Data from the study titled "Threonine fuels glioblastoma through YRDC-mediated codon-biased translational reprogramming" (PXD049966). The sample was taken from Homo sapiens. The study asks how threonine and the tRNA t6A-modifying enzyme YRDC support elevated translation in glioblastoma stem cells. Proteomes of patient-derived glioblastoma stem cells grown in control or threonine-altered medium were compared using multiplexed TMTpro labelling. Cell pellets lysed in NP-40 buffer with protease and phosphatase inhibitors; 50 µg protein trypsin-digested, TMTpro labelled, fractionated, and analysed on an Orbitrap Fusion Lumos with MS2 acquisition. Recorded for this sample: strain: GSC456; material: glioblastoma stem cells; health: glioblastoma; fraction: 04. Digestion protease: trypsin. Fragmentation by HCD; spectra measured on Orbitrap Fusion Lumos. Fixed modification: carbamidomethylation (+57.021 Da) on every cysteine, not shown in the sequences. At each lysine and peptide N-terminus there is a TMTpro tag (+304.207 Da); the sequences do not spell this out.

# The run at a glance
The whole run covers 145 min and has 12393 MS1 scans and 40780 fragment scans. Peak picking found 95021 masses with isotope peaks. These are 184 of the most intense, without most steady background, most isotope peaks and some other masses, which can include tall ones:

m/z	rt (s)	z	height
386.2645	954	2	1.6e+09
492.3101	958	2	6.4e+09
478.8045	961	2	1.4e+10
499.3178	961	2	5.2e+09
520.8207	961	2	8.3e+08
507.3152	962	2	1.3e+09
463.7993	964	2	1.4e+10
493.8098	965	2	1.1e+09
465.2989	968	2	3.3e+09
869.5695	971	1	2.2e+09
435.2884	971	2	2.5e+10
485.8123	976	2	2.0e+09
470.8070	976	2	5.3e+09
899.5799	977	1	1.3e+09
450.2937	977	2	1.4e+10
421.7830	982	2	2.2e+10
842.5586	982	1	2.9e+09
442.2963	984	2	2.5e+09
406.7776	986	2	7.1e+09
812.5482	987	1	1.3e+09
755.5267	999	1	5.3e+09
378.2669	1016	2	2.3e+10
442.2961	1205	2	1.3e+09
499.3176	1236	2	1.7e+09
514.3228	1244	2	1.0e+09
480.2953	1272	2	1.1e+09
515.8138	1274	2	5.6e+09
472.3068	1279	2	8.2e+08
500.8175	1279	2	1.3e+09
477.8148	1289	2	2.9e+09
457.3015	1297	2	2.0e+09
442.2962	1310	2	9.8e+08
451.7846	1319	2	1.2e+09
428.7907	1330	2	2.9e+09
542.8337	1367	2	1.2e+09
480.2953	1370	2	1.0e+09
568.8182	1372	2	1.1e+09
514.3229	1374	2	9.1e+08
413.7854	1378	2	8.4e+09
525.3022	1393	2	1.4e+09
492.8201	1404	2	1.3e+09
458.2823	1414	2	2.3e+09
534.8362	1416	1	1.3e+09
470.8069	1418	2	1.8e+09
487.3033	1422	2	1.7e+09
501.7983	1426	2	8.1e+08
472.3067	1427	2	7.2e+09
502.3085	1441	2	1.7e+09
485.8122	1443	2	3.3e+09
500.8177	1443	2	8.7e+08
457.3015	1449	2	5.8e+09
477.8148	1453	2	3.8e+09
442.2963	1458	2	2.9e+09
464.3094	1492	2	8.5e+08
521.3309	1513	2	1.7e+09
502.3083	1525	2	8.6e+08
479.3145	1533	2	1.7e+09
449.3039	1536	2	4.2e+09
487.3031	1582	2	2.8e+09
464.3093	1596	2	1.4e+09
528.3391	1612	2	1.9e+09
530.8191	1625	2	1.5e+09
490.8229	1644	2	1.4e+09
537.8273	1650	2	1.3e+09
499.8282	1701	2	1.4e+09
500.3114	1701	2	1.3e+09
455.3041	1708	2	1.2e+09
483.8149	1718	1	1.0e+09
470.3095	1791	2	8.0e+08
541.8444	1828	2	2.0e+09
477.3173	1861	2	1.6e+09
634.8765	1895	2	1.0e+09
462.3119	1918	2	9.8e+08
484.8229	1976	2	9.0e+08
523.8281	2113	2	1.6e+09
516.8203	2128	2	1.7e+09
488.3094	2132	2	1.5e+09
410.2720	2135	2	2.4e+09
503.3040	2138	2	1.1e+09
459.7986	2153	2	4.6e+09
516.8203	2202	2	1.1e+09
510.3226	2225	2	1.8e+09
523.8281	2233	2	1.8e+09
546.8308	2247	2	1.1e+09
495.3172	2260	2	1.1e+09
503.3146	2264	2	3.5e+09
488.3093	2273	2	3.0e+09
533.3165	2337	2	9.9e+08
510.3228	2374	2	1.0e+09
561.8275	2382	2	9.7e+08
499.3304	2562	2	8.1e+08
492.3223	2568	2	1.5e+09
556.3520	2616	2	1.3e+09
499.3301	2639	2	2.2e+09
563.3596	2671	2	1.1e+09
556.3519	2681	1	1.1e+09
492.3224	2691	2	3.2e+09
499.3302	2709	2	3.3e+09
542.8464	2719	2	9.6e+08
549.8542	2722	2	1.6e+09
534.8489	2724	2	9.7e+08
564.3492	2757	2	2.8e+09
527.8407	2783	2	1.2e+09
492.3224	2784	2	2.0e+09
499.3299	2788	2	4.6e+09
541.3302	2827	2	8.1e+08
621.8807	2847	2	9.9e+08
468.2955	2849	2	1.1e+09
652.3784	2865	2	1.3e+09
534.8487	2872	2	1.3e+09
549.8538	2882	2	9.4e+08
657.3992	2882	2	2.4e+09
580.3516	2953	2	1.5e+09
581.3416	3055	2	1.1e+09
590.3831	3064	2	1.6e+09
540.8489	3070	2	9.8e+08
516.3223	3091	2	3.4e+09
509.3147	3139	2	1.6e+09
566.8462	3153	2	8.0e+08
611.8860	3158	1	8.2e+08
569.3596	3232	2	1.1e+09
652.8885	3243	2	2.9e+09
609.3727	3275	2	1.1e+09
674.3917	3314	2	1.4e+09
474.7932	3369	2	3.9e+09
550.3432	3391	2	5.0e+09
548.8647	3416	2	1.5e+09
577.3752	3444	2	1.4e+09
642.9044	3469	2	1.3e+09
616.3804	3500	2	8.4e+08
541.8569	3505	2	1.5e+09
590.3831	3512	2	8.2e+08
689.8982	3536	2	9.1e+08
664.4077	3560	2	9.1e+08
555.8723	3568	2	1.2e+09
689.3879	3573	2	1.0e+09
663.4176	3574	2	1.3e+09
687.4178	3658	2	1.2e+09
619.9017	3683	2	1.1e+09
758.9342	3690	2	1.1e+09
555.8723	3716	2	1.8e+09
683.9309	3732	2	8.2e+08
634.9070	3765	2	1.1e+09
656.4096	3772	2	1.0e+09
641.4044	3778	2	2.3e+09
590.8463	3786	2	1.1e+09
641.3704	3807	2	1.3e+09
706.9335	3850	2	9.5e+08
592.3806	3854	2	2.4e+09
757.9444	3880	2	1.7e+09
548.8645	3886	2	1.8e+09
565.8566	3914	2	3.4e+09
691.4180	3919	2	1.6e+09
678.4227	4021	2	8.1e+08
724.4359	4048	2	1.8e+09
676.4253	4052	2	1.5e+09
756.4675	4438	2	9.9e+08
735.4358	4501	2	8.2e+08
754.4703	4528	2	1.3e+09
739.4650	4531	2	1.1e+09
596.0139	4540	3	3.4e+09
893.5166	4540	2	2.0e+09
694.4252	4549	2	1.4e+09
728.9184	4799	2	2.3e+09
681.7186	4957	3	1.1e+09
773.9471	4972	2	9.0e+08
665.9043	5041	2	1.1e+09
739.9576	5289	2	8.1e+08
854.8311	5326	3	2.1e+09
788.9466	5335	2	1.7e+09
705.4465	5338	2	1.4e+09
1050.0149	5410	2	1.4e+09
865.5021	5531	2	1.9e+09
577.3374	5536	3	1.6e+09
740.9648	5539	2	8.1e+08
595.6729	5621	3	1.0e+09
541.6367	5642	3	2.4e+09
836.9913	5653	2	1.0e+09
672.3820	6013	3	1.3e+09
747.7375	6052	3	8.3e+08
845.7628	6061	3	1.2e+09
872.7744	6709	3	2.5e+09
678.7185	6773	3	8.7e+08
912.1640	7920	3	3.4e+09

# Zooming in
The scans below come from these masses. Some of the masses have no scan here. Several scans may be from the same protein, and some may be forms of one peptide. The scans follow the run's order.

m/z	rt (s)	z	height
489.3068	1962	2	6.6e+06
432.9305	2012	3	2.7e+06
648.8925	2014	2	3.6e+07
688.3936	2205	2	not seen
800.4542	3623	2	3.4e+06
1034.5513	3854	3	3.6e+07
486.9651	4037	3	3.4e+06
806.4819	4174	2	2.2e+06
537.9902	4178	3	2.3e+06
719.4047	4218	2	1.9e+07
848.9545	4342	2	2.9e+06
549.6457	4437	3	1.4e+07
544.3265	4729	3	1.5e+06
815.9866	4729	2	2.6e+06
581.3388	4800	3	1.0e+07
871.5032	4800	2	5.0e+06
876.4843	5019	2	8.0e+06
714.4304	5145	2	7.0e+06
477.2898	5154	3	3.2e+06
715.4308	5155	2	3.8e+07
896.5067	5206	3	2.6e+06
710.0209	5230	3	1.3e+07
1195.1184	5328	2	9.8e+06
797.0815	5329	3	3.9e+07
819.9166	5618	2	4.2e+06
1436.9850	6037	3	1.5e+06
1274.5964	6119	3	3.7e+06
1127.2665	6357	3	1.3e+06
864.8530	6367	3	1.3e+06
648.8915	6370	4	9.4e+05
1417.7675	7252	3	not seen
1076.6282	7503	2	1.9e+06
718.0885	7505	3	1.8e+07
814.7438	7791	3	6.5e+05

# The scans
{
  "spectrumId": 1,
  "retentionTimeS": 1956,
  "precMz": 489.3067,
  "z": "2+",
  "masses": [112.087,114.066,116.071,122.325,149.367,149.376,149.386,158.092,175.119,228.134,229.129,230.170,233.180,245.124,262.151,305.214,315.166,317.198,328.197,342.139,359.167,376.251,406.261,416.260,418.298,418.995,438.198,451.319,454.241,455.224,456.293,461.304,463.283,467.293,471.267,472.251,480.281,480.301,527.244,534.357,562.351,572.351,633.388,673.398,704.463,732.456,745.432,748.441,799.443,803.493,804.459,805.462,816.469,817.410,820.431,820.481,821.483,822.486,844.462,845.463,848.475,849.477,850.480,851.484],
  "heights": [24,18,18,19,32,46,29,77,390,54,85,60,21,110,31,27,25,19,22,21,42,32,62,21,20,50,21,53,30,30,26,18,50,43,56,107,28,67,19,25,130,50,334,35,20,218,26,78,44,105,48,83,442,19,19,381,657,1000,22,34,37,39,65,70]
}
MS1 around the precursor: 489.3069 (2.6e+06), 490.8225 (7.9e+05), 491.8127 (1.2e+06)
Fragment annotation: 175.119 = y1; 416.260 = y4; 572.351 = y6; 406.261 = b1; 463.283 = b2; 562.351 = b3; 633.388 = b4; 732.456 = b5; 803.493 = b6; 158.092 = y1-NH3; 229.129 = y2-NH3; 328.197 = y3-NH3; 534.357 = a3; 704.463 = a5; 480.301 = p-H2O^2; 228.134 = int(GVA); 112.087 = immonium R-NH3; 305.214 = cleaved tag
Top candidate: TGVAVAR
ID confidence: 98%

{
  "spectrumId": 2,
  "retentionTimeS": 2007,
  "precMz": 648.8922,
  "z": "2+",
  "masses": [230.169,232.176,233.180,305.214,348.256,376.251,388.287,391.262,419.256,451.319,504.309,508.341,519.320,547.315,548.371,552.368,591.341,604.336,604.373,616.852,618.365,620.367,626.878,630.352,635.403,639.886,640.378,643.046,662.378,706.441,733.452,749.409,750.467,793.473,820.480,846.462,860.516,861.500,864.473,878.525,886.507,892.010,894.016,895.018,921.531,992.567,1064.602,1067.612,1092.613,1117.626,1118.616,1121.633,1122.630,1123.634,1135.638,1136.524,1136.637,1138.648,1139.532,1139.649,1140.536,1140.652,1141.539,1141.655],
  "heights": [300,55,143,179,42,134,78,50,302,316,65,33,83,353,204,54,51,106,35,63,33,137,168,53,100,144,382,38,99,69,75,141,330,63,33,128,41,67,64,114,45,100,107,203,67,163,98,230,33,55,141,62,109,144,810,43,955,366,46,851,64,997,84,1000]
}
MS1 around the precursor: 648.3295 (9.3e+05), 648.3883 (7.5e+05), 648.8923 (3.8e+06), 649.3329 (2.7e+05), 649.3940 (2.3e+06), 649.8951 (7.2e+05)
Fragment annotation: 451.319 = y1; 548.371 = y2; 635.403 = y3; 706.441 = y4; 793.473 = y5; 921.531 = y6; 376.251 = b1; 504.309 = b2; 591.341 = b3; 662.378 = b4; 749.409 = b5; 846.462 = b6; 348.256 = a1; 639.886 = p-H2O^2; 640.378 = p-NH3^2; 305.214 = cleaved tag
Top candidate: AQSASPK
ID confidence: 98%

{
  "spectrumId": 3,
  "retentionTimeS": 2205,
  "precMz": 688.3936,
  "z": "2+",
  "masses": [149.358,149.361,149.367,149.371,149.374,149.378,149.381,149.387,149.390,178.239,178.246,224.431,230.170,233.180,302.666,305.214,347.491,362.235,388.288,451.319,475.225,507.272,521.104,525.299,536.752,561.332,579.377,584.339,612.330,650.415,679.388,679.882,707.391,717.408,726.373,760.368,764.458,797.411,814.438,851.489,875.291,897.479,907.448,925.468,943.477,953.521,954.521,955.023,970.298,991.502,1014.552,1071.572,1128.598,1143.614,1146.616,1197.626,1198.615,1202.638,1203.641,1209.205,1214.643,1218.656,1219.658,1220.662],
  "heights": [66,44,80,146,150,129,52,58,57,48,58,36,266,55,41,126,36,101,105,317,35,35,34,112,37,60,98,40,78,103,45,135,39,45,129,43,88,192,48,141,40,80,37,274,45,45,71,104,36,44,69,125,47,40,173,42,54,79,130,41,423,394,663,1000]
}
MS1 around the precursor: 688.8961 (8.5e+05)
Fragment annotation: 451.319 = y1; 579.377 = y2; 650.415 = y3; 764.458 = y4; 851.489 = y5; 1014.552 = y6; 362.235 = b1; 525.299 = b2; 612.330 = b3; 726.373 = b4; 797.411 = b5; 925.468 = b6; 584.339 = a3; 897.479 = a6; 679.388 = p-H2O^2; 679.882 = p-NH3^2; 305.214 = cleaved tag
Top candidate: GYSNAQK
ID confidence: 99%

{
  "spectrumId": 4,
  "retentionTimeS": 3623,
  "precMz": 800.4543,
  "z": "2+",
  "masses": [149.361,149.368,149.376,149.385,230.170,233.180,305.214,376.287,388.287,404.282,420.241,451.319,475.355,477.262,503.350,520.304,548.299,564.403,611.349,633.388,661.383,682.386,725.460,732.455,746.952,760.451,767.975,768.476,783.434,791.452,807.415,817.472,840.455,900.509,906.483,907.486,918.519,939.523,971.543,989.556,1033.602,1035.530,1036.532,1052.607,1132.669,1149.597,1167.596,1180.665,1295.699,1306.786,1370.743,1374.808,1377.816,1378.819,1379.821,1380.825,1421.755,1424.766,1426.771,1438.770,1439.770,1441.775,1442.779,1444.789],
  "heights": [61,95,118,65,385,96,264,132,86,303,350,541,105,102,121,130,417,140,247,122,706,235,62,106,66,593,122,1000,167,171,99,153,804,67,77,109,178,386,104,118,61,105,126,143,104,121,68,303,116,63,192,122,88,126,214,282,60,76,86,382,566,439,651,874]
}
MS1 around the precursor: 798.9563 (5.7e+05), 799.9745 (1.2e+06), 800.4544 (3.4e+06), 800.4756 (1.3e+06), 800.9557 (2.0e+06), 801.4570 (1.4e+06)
Fragment annotation: 451.319 = y1; 611.349 = y2; 682.386 = y3; 783.434 = y4; 840.455 = y5; 939.523 = y6; 1052.607 = y7; 1180.665 = y9; 420.241 = b1; 477.262 = b2; 548.299 = b3; 661.383 = b4; 760.451 = b5; 817.472 = b6; 918.519 = b7; 989.556 = b8; 1149.597 = b9; 900.509 = b7-H2O; 971.543 = b8-H2O; 520.304 = a3; 633.388 = a4; 732.455 = a5; 791.452 = p-H2O^2; 305.214 = cleaved tag
Top candidate: DGALVGTACK
ID confidence: 99%

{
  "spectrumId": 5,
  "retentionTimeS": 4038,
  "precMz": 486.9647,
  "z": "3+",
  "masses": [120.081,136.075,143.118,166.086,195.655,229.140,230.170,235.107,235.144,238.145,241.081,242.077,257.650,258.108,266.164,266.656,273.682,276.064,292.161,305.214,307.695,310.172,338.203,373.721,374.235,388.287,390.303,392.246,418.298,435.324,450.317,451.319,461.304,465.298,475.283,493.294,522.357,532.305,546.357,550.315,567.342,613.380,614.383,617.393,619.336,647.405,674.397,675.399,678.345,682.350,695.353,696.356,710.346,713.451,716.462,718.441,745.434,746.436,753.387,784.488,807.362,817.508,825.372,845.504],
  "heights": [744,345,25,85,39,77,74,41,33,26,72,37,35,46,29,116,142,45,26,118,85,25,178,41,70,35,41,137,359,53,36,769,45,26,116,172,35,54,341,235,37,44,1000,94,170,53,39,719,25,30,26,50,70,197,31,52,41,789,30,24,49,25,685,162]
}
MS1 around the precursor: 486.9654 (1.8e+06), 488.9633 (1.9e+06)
Fragment annotation: 451.319 = y1; 614.383 = y2; 307.695 = y2^2; 713.451 = y3; 784.488 = y4; 418.298 = b1; 546.357 = b2; 675.399 = b3; 746.436 = b4; 845.504 = b5; 390.303 = a1; 647.405 = a3; 718.441 = a4; 817.508 = a5; 258.108 = int(QE); 136.075 = immonium Y; 305.214 = cleaved tag
Top candidate: IQEAVYK
ID confidence: 99%

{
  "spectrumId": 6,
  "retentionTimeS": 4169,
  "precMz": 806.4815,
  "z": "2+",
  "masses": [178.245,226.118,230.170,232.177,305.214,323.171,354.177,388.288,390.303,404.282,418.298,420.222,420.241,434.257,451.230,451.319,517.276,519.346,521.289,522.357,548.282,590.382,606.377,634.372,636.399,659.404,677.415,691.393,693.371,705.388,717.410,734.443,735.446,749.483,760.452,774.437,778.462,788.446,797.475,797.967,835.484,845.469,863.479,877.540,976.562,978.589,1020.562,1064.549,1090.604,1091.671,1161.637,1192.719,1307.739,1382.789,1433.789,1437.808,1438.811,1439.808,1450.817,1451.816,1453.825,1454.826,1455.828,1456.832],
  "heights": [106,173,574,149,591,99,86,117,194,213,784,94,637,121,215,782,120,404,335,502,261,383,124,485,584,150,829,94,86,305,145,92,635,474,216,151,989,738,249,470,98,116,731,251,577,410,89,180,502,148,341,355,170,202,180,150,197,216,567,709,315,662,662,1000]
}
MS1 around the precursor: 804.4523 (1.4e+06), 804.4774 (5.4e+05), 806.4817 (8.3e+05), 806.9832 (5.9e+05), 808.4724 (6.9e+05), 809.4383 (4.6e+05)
Fragment annotation: 451.319 = y1; 522.357 = y2; 636.399 = y3; 749.483 = y4; 877.540 = y5; 978.589 = y6; 1091.671 = y7; 1192.719 = y8; 420.241 = b1; 521.289 = b2; 634.372 = b3; 863.479 = b5; 976.562 = b6; 1090.604 = b7; 1161.637 = b8; 717.410 = b4-H2O; 845.469 = b5-H2O; 606.377 = a3; 835.484 = a5; 797.475 = p-H2O^2; 797.967 = p-NH3^2; 305.214 = cleaved tag
Top candidate: DTLTQLNAK
ID confidence: 99%

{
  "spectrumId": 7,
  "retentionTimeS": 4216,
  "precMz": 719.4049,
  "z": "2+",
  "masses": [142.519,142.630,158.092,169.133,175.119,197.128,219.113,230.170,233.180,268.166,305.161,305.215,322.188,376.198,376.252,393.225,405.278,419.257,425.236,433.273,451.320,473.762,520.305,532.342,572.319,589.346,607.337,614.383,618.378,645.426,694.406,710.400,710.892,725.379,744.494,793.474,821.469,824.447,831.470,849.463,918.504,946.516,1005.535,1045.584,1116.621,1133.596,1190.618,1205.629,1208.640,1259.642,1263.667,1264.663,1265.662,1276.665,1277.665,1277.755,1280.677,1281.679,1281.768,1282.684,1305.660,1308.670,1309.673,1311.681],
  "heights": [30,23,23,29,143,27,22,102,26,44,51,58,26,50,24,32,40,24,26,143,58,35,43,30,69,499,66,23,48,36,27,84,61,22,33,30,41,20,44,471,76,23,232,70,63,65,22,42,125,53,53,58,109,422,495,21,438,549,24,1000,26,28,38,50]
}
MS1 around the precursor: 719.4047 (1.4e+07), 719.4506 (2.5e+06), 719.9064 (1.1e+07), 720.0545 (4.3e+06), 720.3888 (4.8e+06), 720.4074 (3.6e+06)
Fragment annotation: 175.119 = y1; 322.188 = y2; 393.225 = y3; 589.346 = y5; 831.470 = y7; 918.504 = y8; 1005.535 = y9; 433.273 = b1; 520.305 = b2; 607.337 = b3; 849.463 = b5; 946.516 = b6; 1045.584 = b7; 1116.621 = b8; 158.092 = y1-NH3; 305.161 = y2-NH3; 376.198 = y3-NH3; 572.319 = y5-NH3; 405.278 = a1; 821.469 = a5; 710.400 = p-H2O^2; 710.892 = p-NH3^2; 268.166 = int(PVA); 305.215 = cleaved tag
Top candidate: QSSLEPVAFR
ID confidence: 99%

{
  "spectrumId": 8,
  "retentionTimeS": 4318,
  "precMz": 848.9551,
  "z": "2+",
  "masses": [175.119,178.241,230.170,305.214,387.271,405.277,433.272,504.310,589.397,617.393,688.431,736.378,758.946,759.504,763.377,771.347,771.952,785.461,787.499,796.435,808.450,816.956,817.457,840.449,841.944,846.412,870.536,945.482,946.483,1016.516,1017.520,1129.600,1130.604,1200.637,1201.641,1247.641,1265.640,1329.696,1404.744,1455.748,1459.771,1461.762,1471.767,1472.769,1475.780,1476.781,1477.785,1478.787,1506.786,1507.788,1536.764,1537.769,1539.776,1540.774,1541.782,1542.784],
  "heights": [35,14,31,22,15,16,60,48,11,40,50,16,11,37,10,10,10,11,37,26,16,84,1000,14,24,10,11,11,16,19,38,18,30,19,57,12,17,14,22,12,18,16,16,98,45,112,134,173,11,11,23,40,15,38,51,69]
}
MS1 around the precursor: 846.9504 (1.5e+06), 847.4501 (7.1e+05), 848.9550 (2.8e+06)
Fragment annotation: 175.119 = y1; 387.271 = y3; 763.377 = y6; 433.272 = b1; 504.310 = b2; 617.393 = b3; 688.431 = b4; 787.499 = b5; 846.412 = y7-CH4SO; 945.482 = y8-CH4SO; 1016.516 = y9-CH4SO; 1129.600 = y10-CH4SO; 1200.637 = y11-CH4SO; 870.536 = b6-CH4SO; 405.277 = a1; 589.397 = a3; 759.504 = a5; 816.956 = p-CH4SO^2; 840.449 = p-NH3^2; 305.214 = cleaved tag
Top candidate: QALAVM(ox)SCEVLR
ID confidence: 90%

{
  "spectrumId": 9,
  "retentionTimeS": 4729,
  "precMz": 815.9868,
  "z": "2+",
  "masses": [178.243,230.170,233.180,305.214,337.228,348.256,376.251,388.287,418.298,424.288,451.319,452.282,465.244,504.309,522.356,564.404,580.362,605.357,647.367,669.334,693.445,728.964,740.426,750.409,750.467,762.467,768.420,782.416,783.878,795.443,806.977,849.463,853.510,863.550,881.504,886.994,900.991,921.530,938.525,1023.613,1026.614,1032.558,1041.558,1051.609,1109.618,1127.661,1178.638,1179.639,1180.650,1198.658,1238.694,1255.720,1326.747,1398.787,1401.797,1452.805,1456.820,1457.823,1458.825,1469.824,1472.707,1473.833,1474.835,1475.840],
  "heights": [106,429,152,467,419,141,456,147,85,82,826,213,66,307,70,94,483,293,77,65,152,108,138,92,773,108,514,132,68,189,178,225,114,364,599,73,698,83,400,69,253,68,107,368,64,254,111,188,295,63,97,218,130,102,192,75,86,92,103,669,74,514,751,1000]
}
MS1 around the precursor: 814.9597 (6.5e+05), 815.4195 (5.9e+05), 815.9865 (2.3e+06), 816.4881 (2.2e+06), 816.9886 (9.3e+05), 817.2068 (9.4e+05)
Fragment annotation: 451.319 = y1; 580.362 = y2; 693.445 = y3; 750.467 = y4; 863.550 = y5; 1026.614 = y6; 1127.661 = y7; 1255.720 = y8; 376.251 = b1; 504.309 = b2; 605.357 = b3; 768.420 = b4; 881.504 = b5; 938.525 = b6; 1051.609 = b7; 1180.650 = b8; 1238.694 = y8-NH3; 750.409 = b4-H2O; 348.256 = a1; 740.426 = a4; 853.510 = a5; 1023.613 = a7; 806.977 = p-H2O^2; 305.214 = cleaved tag
Top candidate: AQTYLGIEK
ID confidence: 99%

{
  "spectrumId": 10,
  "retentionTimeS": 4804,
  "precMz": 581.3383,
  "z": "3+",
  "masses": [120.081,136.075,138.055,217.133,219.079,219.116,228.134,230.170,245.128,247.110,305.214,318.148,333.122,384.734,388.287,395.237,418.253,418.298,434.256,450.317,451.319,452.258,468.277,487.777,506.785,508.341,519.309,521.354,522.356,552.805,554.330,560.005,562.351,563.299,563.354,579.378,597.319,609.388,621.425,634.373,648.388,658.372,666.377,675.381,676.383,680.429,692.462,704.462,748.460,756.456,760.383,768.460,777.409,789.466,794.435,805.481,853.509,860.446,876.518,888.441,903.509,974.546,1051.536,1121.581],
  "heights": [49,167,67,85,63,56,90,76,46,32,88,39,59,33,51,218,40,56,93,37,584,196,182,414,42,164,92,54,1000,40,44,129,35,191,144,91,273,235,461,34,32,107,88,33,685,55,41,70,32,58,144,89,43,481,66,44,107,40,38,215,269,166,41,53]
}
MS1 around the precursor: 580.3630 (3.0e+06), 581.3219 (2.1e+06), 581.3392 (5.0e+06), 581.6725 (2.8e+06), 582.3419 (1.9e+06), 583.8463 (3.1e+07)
Fragment annotation: 451.319 = y1; 522.356 = y2; 621.425 = y3; 768.460 = y4; 384.734 = y4^2; 434.256 = b1; 563.299 = b2; 676.383 = b3; 789.466 = b4; 903.509 = b5; 974.546 = b6; 1121.581 = b7; 704.462 = y4-CH4SO; 658.372 = b3-H2O; 648.388 = a3; 560.005 = p-CH4SO^3; 219.079 = int(AM(ox)); 219.116 = int(M(ox)V-CO); 228.134 = int(LN); 247.110 = int(M(ox)V); 318.148 = int(AM(ox)V); 333.122 = int(NAM(ox)); 305.214 = cleaved tag
Top candidate: EELLNAM(ox)VAK
ID confidence: 99%

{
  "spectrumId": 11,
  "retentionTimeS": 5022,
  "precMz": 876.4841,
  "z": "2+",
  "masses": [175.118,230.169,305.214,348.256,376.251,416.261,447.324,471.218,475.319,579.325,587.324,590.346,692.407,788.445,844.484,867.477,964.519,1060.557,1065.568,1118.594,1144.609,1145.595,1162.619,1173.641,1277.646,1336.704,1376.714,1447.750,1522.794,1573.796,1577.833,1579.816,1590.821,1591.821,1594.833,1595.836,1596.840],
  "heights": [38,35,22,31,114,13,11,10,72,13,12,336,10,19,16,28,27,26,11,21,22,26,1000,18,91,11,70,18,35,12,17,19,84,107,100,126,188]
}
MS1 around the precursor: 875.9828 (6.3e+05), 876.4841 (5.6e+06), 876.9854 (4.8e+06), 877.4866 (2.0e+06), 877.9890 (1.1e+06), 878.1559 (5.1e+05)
Fragment annotation: 175.118 = y1; 416.261 = y4; 579.325 = y5; 692.407 = y6; 964.519 = y9; 1065.568 = y10; 1162.619 = y11; 1277.646 = y12; 1376.714 = y13; 376.251 = b1; 475.319 = b2; 590.346 = b3; 788.445 = b5; 1060.557 = b8; 1173.641 = b9; 1336.704 = b10; 1577.833 = b13; 1144.609 = y11-H2O; 1145.595 = y11-NH3; 348.256 = a1; 447.324 = a2; 867.477 = p-H2O^2; 471.218 = int(PTSGQ); 305.214 = cleaved tag
Top candidate: AVDPTSGQLYGLAR
ID confidence: 99%

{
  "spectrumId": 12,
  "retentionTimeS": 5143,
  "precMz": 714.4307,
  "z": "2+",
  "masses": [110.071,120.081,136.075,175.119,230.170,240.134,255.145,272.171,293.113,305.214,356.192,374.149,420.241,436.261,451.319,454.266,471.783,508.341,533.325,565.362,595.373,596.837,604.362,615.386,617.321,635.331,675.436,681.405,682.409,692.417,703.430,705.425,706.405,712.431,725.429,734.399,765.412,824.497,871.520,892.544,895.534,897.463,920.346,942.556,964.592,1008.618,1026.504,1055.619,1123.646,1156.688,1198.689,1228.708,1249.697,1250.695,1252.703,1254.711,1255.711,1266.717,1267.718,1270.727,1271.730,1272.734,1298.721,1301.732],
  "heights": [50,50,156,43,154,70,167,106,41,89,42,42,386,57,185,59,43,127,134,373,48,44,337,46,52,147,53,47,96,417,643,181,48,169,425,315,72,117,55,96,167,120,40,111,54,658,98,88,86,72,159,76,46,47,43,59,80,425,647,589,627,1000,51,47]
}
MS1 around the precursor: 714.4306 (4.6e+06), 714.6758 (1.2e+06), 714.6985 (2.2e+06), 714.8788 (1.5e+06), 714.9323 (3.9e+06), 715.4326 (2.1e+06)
Fragment annotation: 175.119 = y1; 272.171 = y2; 725.429 = y7; 824.497 = y8; 895.534 = y9; 1008.618 = y10; 420.241 = b1; 533.325 = b2; 604.362 = b3; 703.430 = b4; 871.520 = b6; 942.556 = b7; 1156.688 = b9; 255.145 = y2-NH3; 356.192 = y3-NH3; 675.436 = a4; 705.425 = p-H2O^2; 240.134 = int(PAA); 454.266 = int(PAALT); 305.214 = cleaved tag
Top candidate: DLAVPAALTPR
ID confidence: 99%

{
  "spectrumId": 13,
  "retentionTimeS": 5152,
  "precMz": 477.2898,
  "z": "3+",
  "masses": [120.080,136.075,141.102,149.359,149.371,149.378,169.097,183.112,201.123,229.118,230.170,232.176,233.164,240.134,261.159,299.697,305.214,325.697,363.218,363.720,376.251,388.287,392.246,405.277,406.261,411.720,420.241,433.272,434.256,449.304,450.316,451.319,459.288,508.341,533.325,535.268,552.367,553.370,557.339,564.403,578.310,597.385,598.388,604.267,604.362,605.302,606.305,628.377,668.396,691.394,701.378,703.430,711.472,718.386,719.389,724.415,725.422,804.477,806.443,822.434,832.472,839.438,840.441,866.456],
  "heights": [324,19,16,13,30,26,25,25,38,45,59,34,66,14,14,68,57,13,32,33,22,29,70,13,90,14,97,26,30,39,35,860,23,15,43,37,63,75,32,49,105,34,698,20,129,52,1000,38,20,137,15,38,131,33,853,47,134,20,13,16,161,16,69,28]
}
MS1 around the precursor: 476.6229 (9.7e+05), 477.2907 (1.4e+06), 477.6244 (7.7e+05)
Fragment annotation: 451.319 = y1; 564.403 = y2; 711.472 = y3; 420.241 = b1; 535.268 = b2; 606.305 = b3; 719.389 = b4; 866.456 = b5; 701.378 = b4-H2O; 392.246 = a1; 578.310 = a3; 691.394 = a4; 233.164 = int(IF-CO); 261.159 = int(IF); 120.080 = immonium F; 305.214 = cleaved tag
Top candidate: DDAIFIK
ID confidence: 85%
Next best: another sequence or form [15%]

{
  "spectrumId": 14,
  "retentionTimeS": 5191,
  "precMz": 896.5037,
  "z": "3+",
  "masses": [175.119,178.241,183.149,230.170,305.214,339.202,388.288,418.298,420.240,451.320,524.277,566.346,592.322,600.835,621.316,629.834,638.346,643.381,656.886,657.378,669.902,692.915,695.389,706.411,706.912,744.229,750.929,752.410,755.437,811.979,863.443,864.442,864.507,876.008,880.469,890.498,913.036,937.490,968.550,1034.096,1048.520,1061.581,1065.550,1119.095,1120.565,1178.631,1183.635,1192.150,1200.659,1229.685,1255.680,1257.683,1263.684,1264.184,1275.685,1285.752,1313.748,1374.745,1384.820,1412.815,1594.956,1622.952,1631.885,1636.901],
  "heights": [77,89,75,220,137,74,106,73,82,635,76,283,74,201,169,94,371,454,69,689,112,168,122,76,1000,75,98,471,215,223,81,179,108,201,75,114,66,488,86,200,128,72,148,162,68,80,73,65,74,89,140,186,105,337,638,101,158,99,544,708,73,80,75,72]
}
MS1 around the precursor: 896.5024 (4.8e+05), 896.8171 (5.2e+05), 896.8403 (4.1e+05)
Fragment annotation: 451.320 = y1; 566.346 = y2; 695.389 = y3; 752.410 = y4; 880.469 = y5; 937.490 = y6; 1065.550 = y7; 1178.631 = y8; 1275.685 = y9; 638.346 = y9^2; 1374.745 = y10; 1034.096 = y17^2; 621.316 = b3; 1200.659 = b9; 600.835 = b9^2; 1313.748 = b10; 657.378 = b10^2; 1412.815 = b11; 706.912 = b11^2; 755.437 = b12^2; 1622.952 = b13; 811.979 = b13^2; 876.008 = b14^2; 968.550 = b16^2; 1061.581 = b18^2; 1119.095 = b19^2; 863.443 = y5-NH3; 1048.520 = y7-NH3; 524.277 = y7-H2O^2; 1257.683 = y9-H2O; 629.834 = y9-NH3^2; 1183.635 = b9-NH3; 592.322 = b9-NH3^2; 1285.752 = a10; 1384.820 = a11; 1594.956 = a13; 890.498 = p-H2O^3; 339.202 = int(PLQ); 305.214 = cleaved tag
Top candidate: NSDRPGVLGIVPLQGQGEDK
ID confidence: 99%

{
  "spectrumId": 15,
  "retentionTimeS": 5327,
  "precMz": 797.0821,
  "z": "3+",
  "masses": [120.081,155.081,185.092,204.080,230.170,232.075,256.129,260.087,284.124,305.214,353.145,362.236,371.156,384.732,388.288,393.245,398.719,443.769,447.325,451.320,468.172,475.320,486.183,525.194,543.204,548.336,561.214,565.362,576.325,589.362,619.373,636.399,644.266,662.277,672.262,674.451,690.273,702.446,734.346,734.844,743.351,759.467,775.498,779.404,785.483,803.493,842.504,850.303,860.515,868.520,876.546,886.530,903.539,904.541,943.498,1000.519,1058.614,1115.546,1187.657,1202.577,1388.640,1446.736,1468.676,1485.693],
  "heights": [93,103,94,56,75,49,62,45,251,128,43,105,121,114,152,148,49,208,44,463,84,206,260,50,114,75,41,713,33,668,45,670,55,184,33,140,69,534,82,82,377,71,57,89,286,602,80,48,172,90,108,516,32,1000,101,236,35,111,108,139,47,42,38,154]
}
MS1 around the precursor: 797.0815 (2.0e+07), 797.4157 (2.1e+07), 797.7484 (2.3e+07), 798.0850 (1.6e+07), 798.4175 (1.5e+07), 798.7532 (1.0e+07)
Fragment annotation: 451.320 = y1; 565.362 = y2; 636.399 = y3; 398.719 = y4^2; 943.498 = y5; 1000.519 = y6; 1115.546 = y7; 1202.577 = y8; 1388.640 = y10; 1485.693 = y11; 743.351 = y11^2; 362.236 = b1; 475.320 = b2; 589.362 = b3; 702.446 = b4; 803.493 = b5; 904.541 = b6; 1058.614 = b8; 1187.657 = b9; 1446.736 = b12; 548.336 = y2-NH3; 619.373 = y3-NH3; 779.404 = y4-NH3; 1468.676 = y11-NH3; 734.346 = y11-H2O^2; 734.844 = y11-NH3^2; 785.483 = b5-H2O; 886.530 = b6-H2O; 447.325 = a2; 674.451 = a4; 775.498 = a5; 876.546 = a6; 155.081 = int(PG); 204.080 = int(CA-CO); 232.075 = int(CA); 256.129 = int(TPG); 260.087 = int(SDG); 284.124 = int(PGE); 371.156 = int(PGES); 486.183 = int(PGESD); 543.204 = int(PGESDG); 120.081 = immonium F; 305.214 = cleaved tag
Top candidate: GLNLTTPGESDGFCANK
ID confidence: 99%

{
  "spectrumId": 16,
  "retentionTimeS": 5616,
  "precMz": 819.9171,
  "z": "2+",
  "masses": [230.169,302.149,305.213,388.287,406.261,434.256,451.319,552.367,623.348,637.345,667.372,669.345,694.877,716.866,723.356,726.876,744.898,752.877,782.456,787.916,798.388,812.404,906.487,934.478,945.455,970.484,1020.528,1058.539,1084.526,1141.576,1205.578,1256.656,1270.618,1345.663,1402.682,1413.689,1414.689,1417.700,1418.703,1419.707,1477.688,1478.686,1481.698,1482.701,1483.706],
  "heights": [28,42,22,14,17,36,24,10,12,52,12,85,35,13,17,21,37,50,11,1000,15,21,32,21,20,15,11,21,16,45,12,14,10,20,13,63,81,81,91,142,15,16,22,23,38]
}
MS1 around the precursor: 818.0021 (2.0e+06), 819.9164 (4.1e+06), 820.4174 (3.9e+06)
Fragment annotation: 302.149 = y2; 669.345 = y6; 798.388 = y7; 945.455 = y8; 1058.539 = y9; 1205.578 = y10; 434.256 = b1; 970.484 = b5; 1084.526 = b7; 1141.576 = y10-CH4SO; 906.487 = b5-CH4SO; 1020.528 = b7-CH4SO; 1417.700 = b10-NH3; 406.261 = a1; 787.916 = p-CH4SO^2; 305.213 = cleaved tag; 1418.703 = b10-NH3+i; 1419.707 = b10-NH3+2i
Top candidate: EM(ox)LFEGGPRPW
ID confidence: 90%

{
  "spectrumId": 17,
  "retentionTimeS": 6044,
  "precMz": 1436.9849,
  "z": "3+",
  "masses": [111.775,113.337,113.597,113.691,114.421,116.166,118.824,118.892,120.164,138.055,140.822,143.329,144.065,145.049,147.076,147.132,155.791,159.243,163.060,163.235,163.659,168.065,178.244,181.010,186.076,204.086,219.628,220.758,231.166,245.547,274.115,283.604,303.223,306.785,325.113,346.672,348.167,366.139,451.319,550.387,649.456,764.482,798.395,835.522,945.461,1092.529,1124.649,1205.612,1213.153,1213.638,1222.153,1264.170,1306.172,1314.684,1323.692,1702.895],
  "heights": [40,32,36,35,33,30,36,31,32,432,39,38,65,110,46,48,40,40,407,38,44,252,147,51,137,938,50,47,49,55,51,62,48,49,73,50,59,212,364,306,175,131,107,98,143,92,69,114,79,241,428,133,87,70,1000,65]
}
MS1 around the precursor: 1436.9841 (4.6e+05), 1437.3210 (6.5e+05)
Fragment annotation: 451.319 = y1; 550.387 = y2; 649.456 = y3; 764.482 = y4; 835.522 = y5; 1124.649 = y8; 798.395 = b5; 945.461 = b6; 1092.529 = b7; 1205.612 = b8; 138.055 = oxonium HexNAc fragment; 144.065 = oxonium HexNAc fragment; 168.065 = oxonium HexNAc-2H2O; 186.076 = oxonium HexNAc-H2O; 204.086 = oxonium HexNAc; 366.139 = oxonium HexHexNAc; 1222.153 = Y0^2; 1323.692 = Y1^2
Top candidate: EGSGYFFLN(HexNAc2Hex9)TSTADVVK at M+1
ID confidence: 90%

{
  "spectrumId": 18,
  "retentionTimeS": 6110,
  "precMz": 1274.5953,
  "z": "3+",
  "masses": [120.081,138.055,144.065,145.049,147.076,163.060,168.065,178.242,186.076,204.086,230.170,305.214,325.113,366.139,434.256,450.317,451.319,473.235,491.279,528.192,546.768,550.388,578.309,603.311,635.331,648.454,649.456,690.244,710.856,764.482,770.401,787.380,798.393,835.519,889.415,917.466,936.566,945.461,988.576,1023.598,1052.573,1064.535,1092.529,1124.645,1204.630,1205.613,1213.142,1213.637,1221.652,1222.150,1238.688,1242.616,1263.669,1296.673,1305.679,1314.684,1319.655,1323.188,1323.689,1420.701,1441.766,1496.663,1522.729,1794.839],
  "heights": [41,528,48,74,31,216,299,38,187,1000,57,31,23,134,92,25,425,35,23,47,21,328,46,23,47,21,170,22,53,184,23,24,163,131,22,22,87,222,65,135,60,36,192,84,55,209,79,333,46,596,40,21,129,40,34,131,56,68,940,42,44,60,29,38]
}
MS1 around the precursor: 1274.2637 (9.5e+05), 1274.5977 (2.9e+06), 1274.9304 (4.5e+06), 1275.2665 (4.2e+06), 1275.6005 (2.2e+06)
Fragment annotation: 451.319 = y1; 550.388 = y2; 649.456 = y3; 764.482 = y4; 835.519 = y5; 936.566 = y6; 1023.598 = y7; 1124.645 = y8; 1238.688 = y9; 434.256 = b1; 491.279 = b2; 578.309 = b3; 635.331 = b4; 798.393 = b5; 945.461 = b6; 1092.529 = b7; 1205.613 = b8; 1319.655 = b9; 1420.701 = b10; 1794.839 = b14; 1221.652 = y9-NH3; 770.401 = a5; 917.466 = a6; 1064.535 = a7; 138.055 = oxonium HexNAc fragment; 144.065 = oxonium HexNAc fragment; 168.065 = oxonium HexNAc-2H2O; 186.076 = oxonium HexNAc-H2O; 204.086 = oxonium HexNAc; 366.139 = oxonium HexHexNAc; 528.192 = oxonium Hex2HexNAc; 1222.150 = Y0^2; 1323.689 = Y1^2; 120.081 = immonium F; 305.214 = cleaved tag
Top candidate: EGSGYFFLN(HexNAc2Hex6)TSTADVVK
ID confidence: 90%

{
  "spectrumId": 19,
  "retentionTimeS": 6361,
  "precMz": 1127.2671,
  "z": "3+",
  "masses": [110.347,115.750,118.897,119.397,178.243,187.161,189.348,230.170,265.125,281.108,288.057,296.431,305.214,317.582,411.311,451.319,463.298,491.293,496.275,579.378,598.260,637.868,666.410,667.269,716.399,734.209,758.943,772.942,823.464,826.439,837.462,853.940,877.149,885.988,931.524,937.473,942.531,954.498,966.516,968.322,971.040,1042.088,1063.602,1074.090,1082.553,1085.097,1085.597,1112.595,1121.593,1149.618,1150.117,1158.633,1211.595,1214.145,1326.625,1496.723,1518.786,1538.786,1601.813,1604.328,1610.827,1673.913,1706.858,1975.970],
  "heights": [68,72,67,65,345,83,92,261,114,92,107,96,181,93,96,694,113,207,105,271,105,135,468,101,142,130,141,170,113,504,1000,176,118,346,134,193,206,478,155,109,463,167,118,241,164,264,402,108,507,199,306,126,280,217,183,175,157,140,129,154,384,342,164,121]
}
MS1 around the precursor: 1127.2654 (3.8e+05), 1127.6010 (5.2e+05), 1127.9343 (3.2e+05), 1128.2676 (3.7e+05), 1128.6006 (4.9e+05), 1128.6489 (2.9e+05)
Fragment annotation: 451.319 = y1; 579.378 = y2; 666.410 = y3; 826.439 = y4; 954.498 = y5; 1082.553 = y6; 1211.595 = y7; 1326.625 = y8; 1496.723 = y10; 1706.858 = y12; 853.940 = y12^2; 491.293 = b1; 716.399 = b10^2; 772.942 = b11^2; 1673.913 = b12; 837.462 = b12^2; 885.988 = b13^2; 942.531 = b14^2; 971.040 = b15^2; 1085.097 = b17^2; 1149.618 = b18^2; 937.473 = y5-NH3; 931.524 = b5-NH3; 463.298 = a1; 1121.593 = p-NH3^3; 496.275 = int(PLGLD); 305.214 = cleaved tag; 1085.597 = b17^2+i; 1150.117 = b18^2+i
Top candidate: WLSTRPEVASIEPLGLDEQQCSQK
ID confidence: 99%

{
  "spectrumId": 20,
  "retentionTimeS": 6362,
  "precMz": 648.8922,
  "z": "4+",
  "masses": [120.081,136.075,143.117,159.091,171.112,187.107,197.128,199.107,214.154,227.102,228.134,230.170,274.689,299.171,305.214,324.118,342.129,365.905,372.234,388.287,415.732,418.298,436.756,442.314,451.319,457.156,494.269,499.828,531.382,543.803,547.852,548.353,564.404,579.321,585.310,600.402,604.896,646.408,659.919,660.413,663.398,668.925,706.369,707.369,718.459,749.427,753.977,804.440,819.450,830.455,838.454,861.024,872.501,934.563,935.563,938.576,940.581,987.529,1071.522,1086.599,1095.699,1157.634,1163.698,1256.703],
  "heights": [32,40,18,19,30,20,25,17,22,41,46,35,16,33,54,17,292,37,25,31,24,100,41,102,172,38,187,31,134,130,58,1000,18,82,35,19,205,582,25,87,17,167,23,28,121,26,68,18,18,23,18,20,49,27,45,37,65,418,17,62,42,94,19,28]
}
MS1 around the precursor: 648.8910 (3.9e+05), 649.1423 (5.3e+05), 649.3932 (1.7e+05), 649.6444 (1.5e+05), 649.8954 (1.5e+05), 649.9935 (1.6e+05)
Fragment annotation: 451.319 = y1; 442.314 = y2^2; 499.828 = y3^2; 1095.699 = y4; 548.353 = y4^2; 365.905 = y4^3; 604.896 = y5^2; 668.925 = y6^2; 718.459 = y7^2; 753.977 = y8^2; 861.024 = y10^2; 418.298 = b1; 531.382 = b2; 646.408 = b3; 872.501 = b5; 987.529 = b6; 1086.599 = b7; 1157.634 = b8; 1256.703 = b9; 659.919 = y6-H2O^2; 660.413 = y6-NH3^2; 143.117 = int(VA-CO); 171.112 = int(VA); 199.107 = int(PE-CO); 227.102 = int(PE); 228.134 = int(VQ); 299.171 = int(AVQ); 324.118 = int(DPE-H2O); 342.129 = int(DPE); 457.156 = int(DPED); 305.214 = cleaved tag
Top candidate: LLDPEDVAVQLPDKK
ID confidence: 99%

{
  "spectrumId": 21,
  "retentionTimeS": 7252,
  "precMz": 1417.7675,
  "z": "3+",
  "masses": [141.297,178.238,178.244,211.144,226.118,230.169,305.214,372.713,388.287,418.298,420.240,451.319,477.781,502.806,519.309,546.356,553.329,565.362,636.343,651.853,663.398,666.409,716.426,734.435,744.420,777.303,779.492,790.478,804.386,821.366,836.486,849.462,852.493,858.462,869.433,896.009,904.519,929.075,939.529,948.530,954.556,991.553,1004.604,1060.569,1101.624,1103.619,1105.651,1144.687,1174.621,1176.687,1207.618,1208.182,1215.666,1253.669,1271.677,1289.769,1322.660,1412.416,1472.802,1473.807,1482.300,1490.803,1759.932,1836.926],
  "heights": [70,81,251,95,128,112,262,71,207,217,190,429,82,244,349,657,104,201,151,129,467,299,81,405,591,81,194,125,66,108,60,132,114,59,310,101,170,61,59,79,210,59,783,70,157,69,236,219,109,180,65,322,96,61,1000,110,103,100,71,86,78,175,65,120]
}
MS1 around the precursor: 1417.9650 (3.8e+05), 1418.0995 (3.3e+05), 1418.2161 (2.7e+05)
Fragment annotation: 451.319 = y1; 663.398 = y3; 734.435 = y4; 849.462 = y5; 948.530 = y6; 1174.621 = y8; 1271.677 = y9; 636.343 = y9^2; 852.493 = y10^2; 896.009 = y11^2; 939.529 = y12^2; 1208.182 = y17^2; 418.298 = b1; 546.356 = b2; 790.478 = b4; 904.519 = b5; 991.553 = b6; 1207.618 = b8; 1322.660 = b9; 1836.926 = b14; 1490.803 = b22^2; 716.426 = y4-H2O; 1253.669 = y9-H2O; 1060.569 = b7-H2O; 1482.300 = b22-NH3^2; 211.144 = int(PL); 226.118 = int(QP); 305.214 = cleaved tag
Top candidate: LQPFNSSEDSTNLVPLVVESSKPPEVDAPDK
ID confidence: 99%

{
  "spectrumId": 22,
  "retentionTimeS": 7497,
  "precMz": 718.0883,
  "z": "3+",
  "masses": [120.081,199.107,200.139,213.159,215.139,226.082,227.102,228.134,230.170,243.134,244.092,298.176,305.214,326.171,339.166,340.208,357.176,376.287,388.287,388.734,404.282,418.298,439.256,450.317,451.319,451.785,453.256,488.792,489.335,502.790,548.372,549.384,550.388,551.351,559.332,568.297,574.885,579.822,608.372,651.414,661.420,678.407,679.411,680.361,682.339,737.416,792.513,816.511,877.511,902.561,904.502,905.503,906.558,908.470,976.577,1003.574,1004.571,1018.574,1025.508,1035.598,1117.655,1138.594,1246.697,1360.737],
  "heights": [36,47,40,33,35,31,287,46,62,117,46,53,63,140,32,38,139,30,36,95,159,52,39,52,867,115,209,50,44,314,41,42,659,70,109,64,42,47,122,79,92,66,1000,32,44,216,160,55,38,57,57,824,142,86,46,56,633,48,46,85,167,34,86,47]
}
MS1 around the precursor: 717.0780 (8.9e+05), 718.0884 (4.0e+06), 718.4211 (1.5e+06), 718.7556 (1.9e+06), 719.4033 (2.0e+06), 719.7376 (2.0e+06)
Fragment annotation: 451.319 = y1; 550.388 = y2; 792.513 = y4; 906.558 = y5; 1035.598 = y6; 404.282 = b1; 551.351 = b2; 608.372 = b3; 679.411 = b4; 905.503 = b6; 1004.571 = b7; 1117.655 = b8; 1246.697 = b9; 1360.737 = b10; 661.420 = y3-H2O; 1018.574 = y6-NH3; 376.287 = a1; 651.414 = a4; 877.511 = a6; 976.577 = a7; 199.107 = int(PE-CO); 200.139 = int(NL-CO); 213.159 = int(VL); 215.139 = int(LE-CO); 226.082 = int(EN-H2O); 227.102 = int(PE); 228.134 = int(NL); 243.134 = int(LE); 244.092 = int(EN); 326.171 = int(PEV); 339.166 = int(LEN-H2O); 357.176 = int(LEN); 439.256 = int(PEVL); 568.297 = int(PEVLE); 682.339 = int(PEVLEN); 120.081 = immonium F; 305.214 = cleaved tag
Top candidate: VFGAPEVLENLEVK
ID confidence: 99%

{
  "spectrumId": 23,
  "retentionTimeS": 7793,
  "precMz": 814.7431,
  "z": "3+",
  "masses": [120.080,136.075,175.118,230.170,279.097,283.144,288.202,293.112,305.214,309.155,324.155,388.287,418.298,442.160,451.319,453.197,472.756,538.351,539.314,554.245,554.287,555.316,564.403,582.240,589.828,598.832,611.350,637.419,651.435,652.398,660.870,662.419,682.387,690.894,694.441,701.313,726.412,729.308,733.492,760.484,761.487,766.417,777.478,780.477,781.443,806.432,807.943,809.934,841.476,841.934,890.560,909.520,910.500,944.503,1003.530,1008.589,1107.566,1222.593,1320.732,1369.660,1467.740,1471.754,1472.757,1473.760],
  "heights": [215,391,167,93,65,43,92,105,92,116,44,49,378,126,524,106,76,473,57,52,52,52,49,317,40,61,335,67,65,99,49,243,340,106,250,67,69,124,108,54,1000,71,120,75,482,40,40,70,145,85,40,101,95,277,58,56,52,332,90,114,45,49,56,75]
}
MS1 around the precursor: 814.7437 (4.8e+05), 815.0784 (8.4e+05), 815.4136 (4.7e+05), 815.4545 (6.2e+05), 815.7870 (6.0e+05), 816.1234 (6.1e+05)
Fragment annotation: 451.319 = y1; 611.350 = y2; 682.387 = y3; 910.500 = y5; 539.314 = b2; 652.398 = b3; 781.443 = b4; 944.503 = b5; 1107.566 = b6; 1222.593 = b7; 1369.660 = b8; 442.160 = int(YYD); 120.080 = immonium F; 136.075 = immonium Y; 305.214 = cleaved tag
Top candidate: SFLEYYDFYEVACK
ID confidence: 99%

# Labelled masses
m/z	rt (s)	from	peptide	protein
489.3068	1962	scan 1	TGVAVAR	NUP210
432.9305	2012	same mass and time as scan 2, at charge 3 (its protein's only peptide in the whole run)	AQSASPK	USP33 (rests on one peptide)
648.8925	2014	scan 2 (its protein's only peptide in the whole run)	AQSASPK	USP33 (rests on one peptide)
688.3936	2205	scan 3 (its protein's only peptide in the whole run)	GYSNAQK	UVRAG (rests on one peptide)
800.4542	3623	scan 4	DGALVGTACK	CORO7
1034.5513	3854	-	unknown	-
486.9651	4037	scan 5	IQEAVYK	NUP210
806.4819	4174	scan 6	DTLTQLNAK	UTRN
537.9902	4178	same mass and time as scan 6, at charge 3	DTLTQLNAK	UTRN
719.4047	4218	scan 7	QSSLEPVAFR	CORO7
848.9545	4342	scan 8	QALAVM(ox)SCEVLR	CORO7
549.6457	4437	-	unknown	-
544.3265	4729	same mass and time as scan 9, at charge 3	AQTYLGIEK	UTRN
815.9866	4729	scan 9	AQTYLGIEK	UTRN
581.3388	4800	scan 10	EELLNAM(ox)VAK	CORO7
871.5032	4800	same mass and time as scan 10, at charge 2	EELLNAM(ox)VAK	CORO7
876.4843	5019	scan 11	AVDPTSGQLYGLAR	NUP210
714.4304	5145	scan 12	DLAVPAALTPR	NUP210
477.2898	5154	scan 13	DDAIFIK	-
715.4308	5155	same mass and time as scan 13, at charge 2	DDAIFIK	-
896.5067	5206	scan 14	NSDRPGVLGIVPLQGQGEDK	CORO7
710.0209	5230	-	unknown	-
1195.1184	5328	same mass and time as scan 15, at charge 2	GLNLTTPGESDGFCANK	CORO7
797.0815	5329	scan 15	GLNLTTPGESDGFCANK	CORO7
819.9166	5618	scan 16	EM(ox)LFEGGPRPW	NUP210
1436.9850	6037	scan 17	EGSGYFFLN(HexNAc2Hex9)TSTADVVK at M+1	NUP210
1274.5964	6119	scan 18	EGSGYFFLN(HexNAc2Hex6)TSTADVVK	NUP210
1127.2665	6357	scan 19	WLSTRPEVASIEPLGLDEQQCSQK	NUP210
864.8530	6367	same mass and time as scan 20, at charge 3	LLDPEDVAVQLPDKK	UTRN
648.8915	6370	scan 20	LLDPEDVAVQLPDKK	UTRN
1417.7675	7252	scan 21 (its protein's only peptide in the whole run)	LQPFNSSEDSTNLVPLVVESSKPPEVDAPDK	FAM169A (rests on one peptide)
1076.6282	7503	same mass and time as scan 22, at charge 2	VFGAPEVLENLEVK	NUP210
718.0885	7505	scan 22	VFGAPEVLENLEVK	NUP210
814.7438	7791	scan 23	SFLEYYDFYEVACK	UBE2Z

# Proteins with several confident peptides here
- Scans 1, 5, 11, 12, 16, 17, 18, 19 and 22: 8 peptides of Nuclear pore membrane glycoprotein 210 (NUP210, Q8TEM1). These scans cover residues 56-79, 222-228, 661-671, 918-934, 1259-1272, 1522-1528, 1711-1724 and 1836-1846 of its 1887 residues.
- Scans 4, 7, 8, 10, 14 and 15: 6 peptides of Coronin-7 (CORO7, P57737). These scans cover residues 48-67, 179-188, 318-329, 492-508, 805-814 and 894-903 of its 925 residues.
- Scans 6, 9 and 20: 3 peptides of Utrophin (UTRN, P46939). These scans cover residues 218-241 and 1948-1956 of its 3433 residues.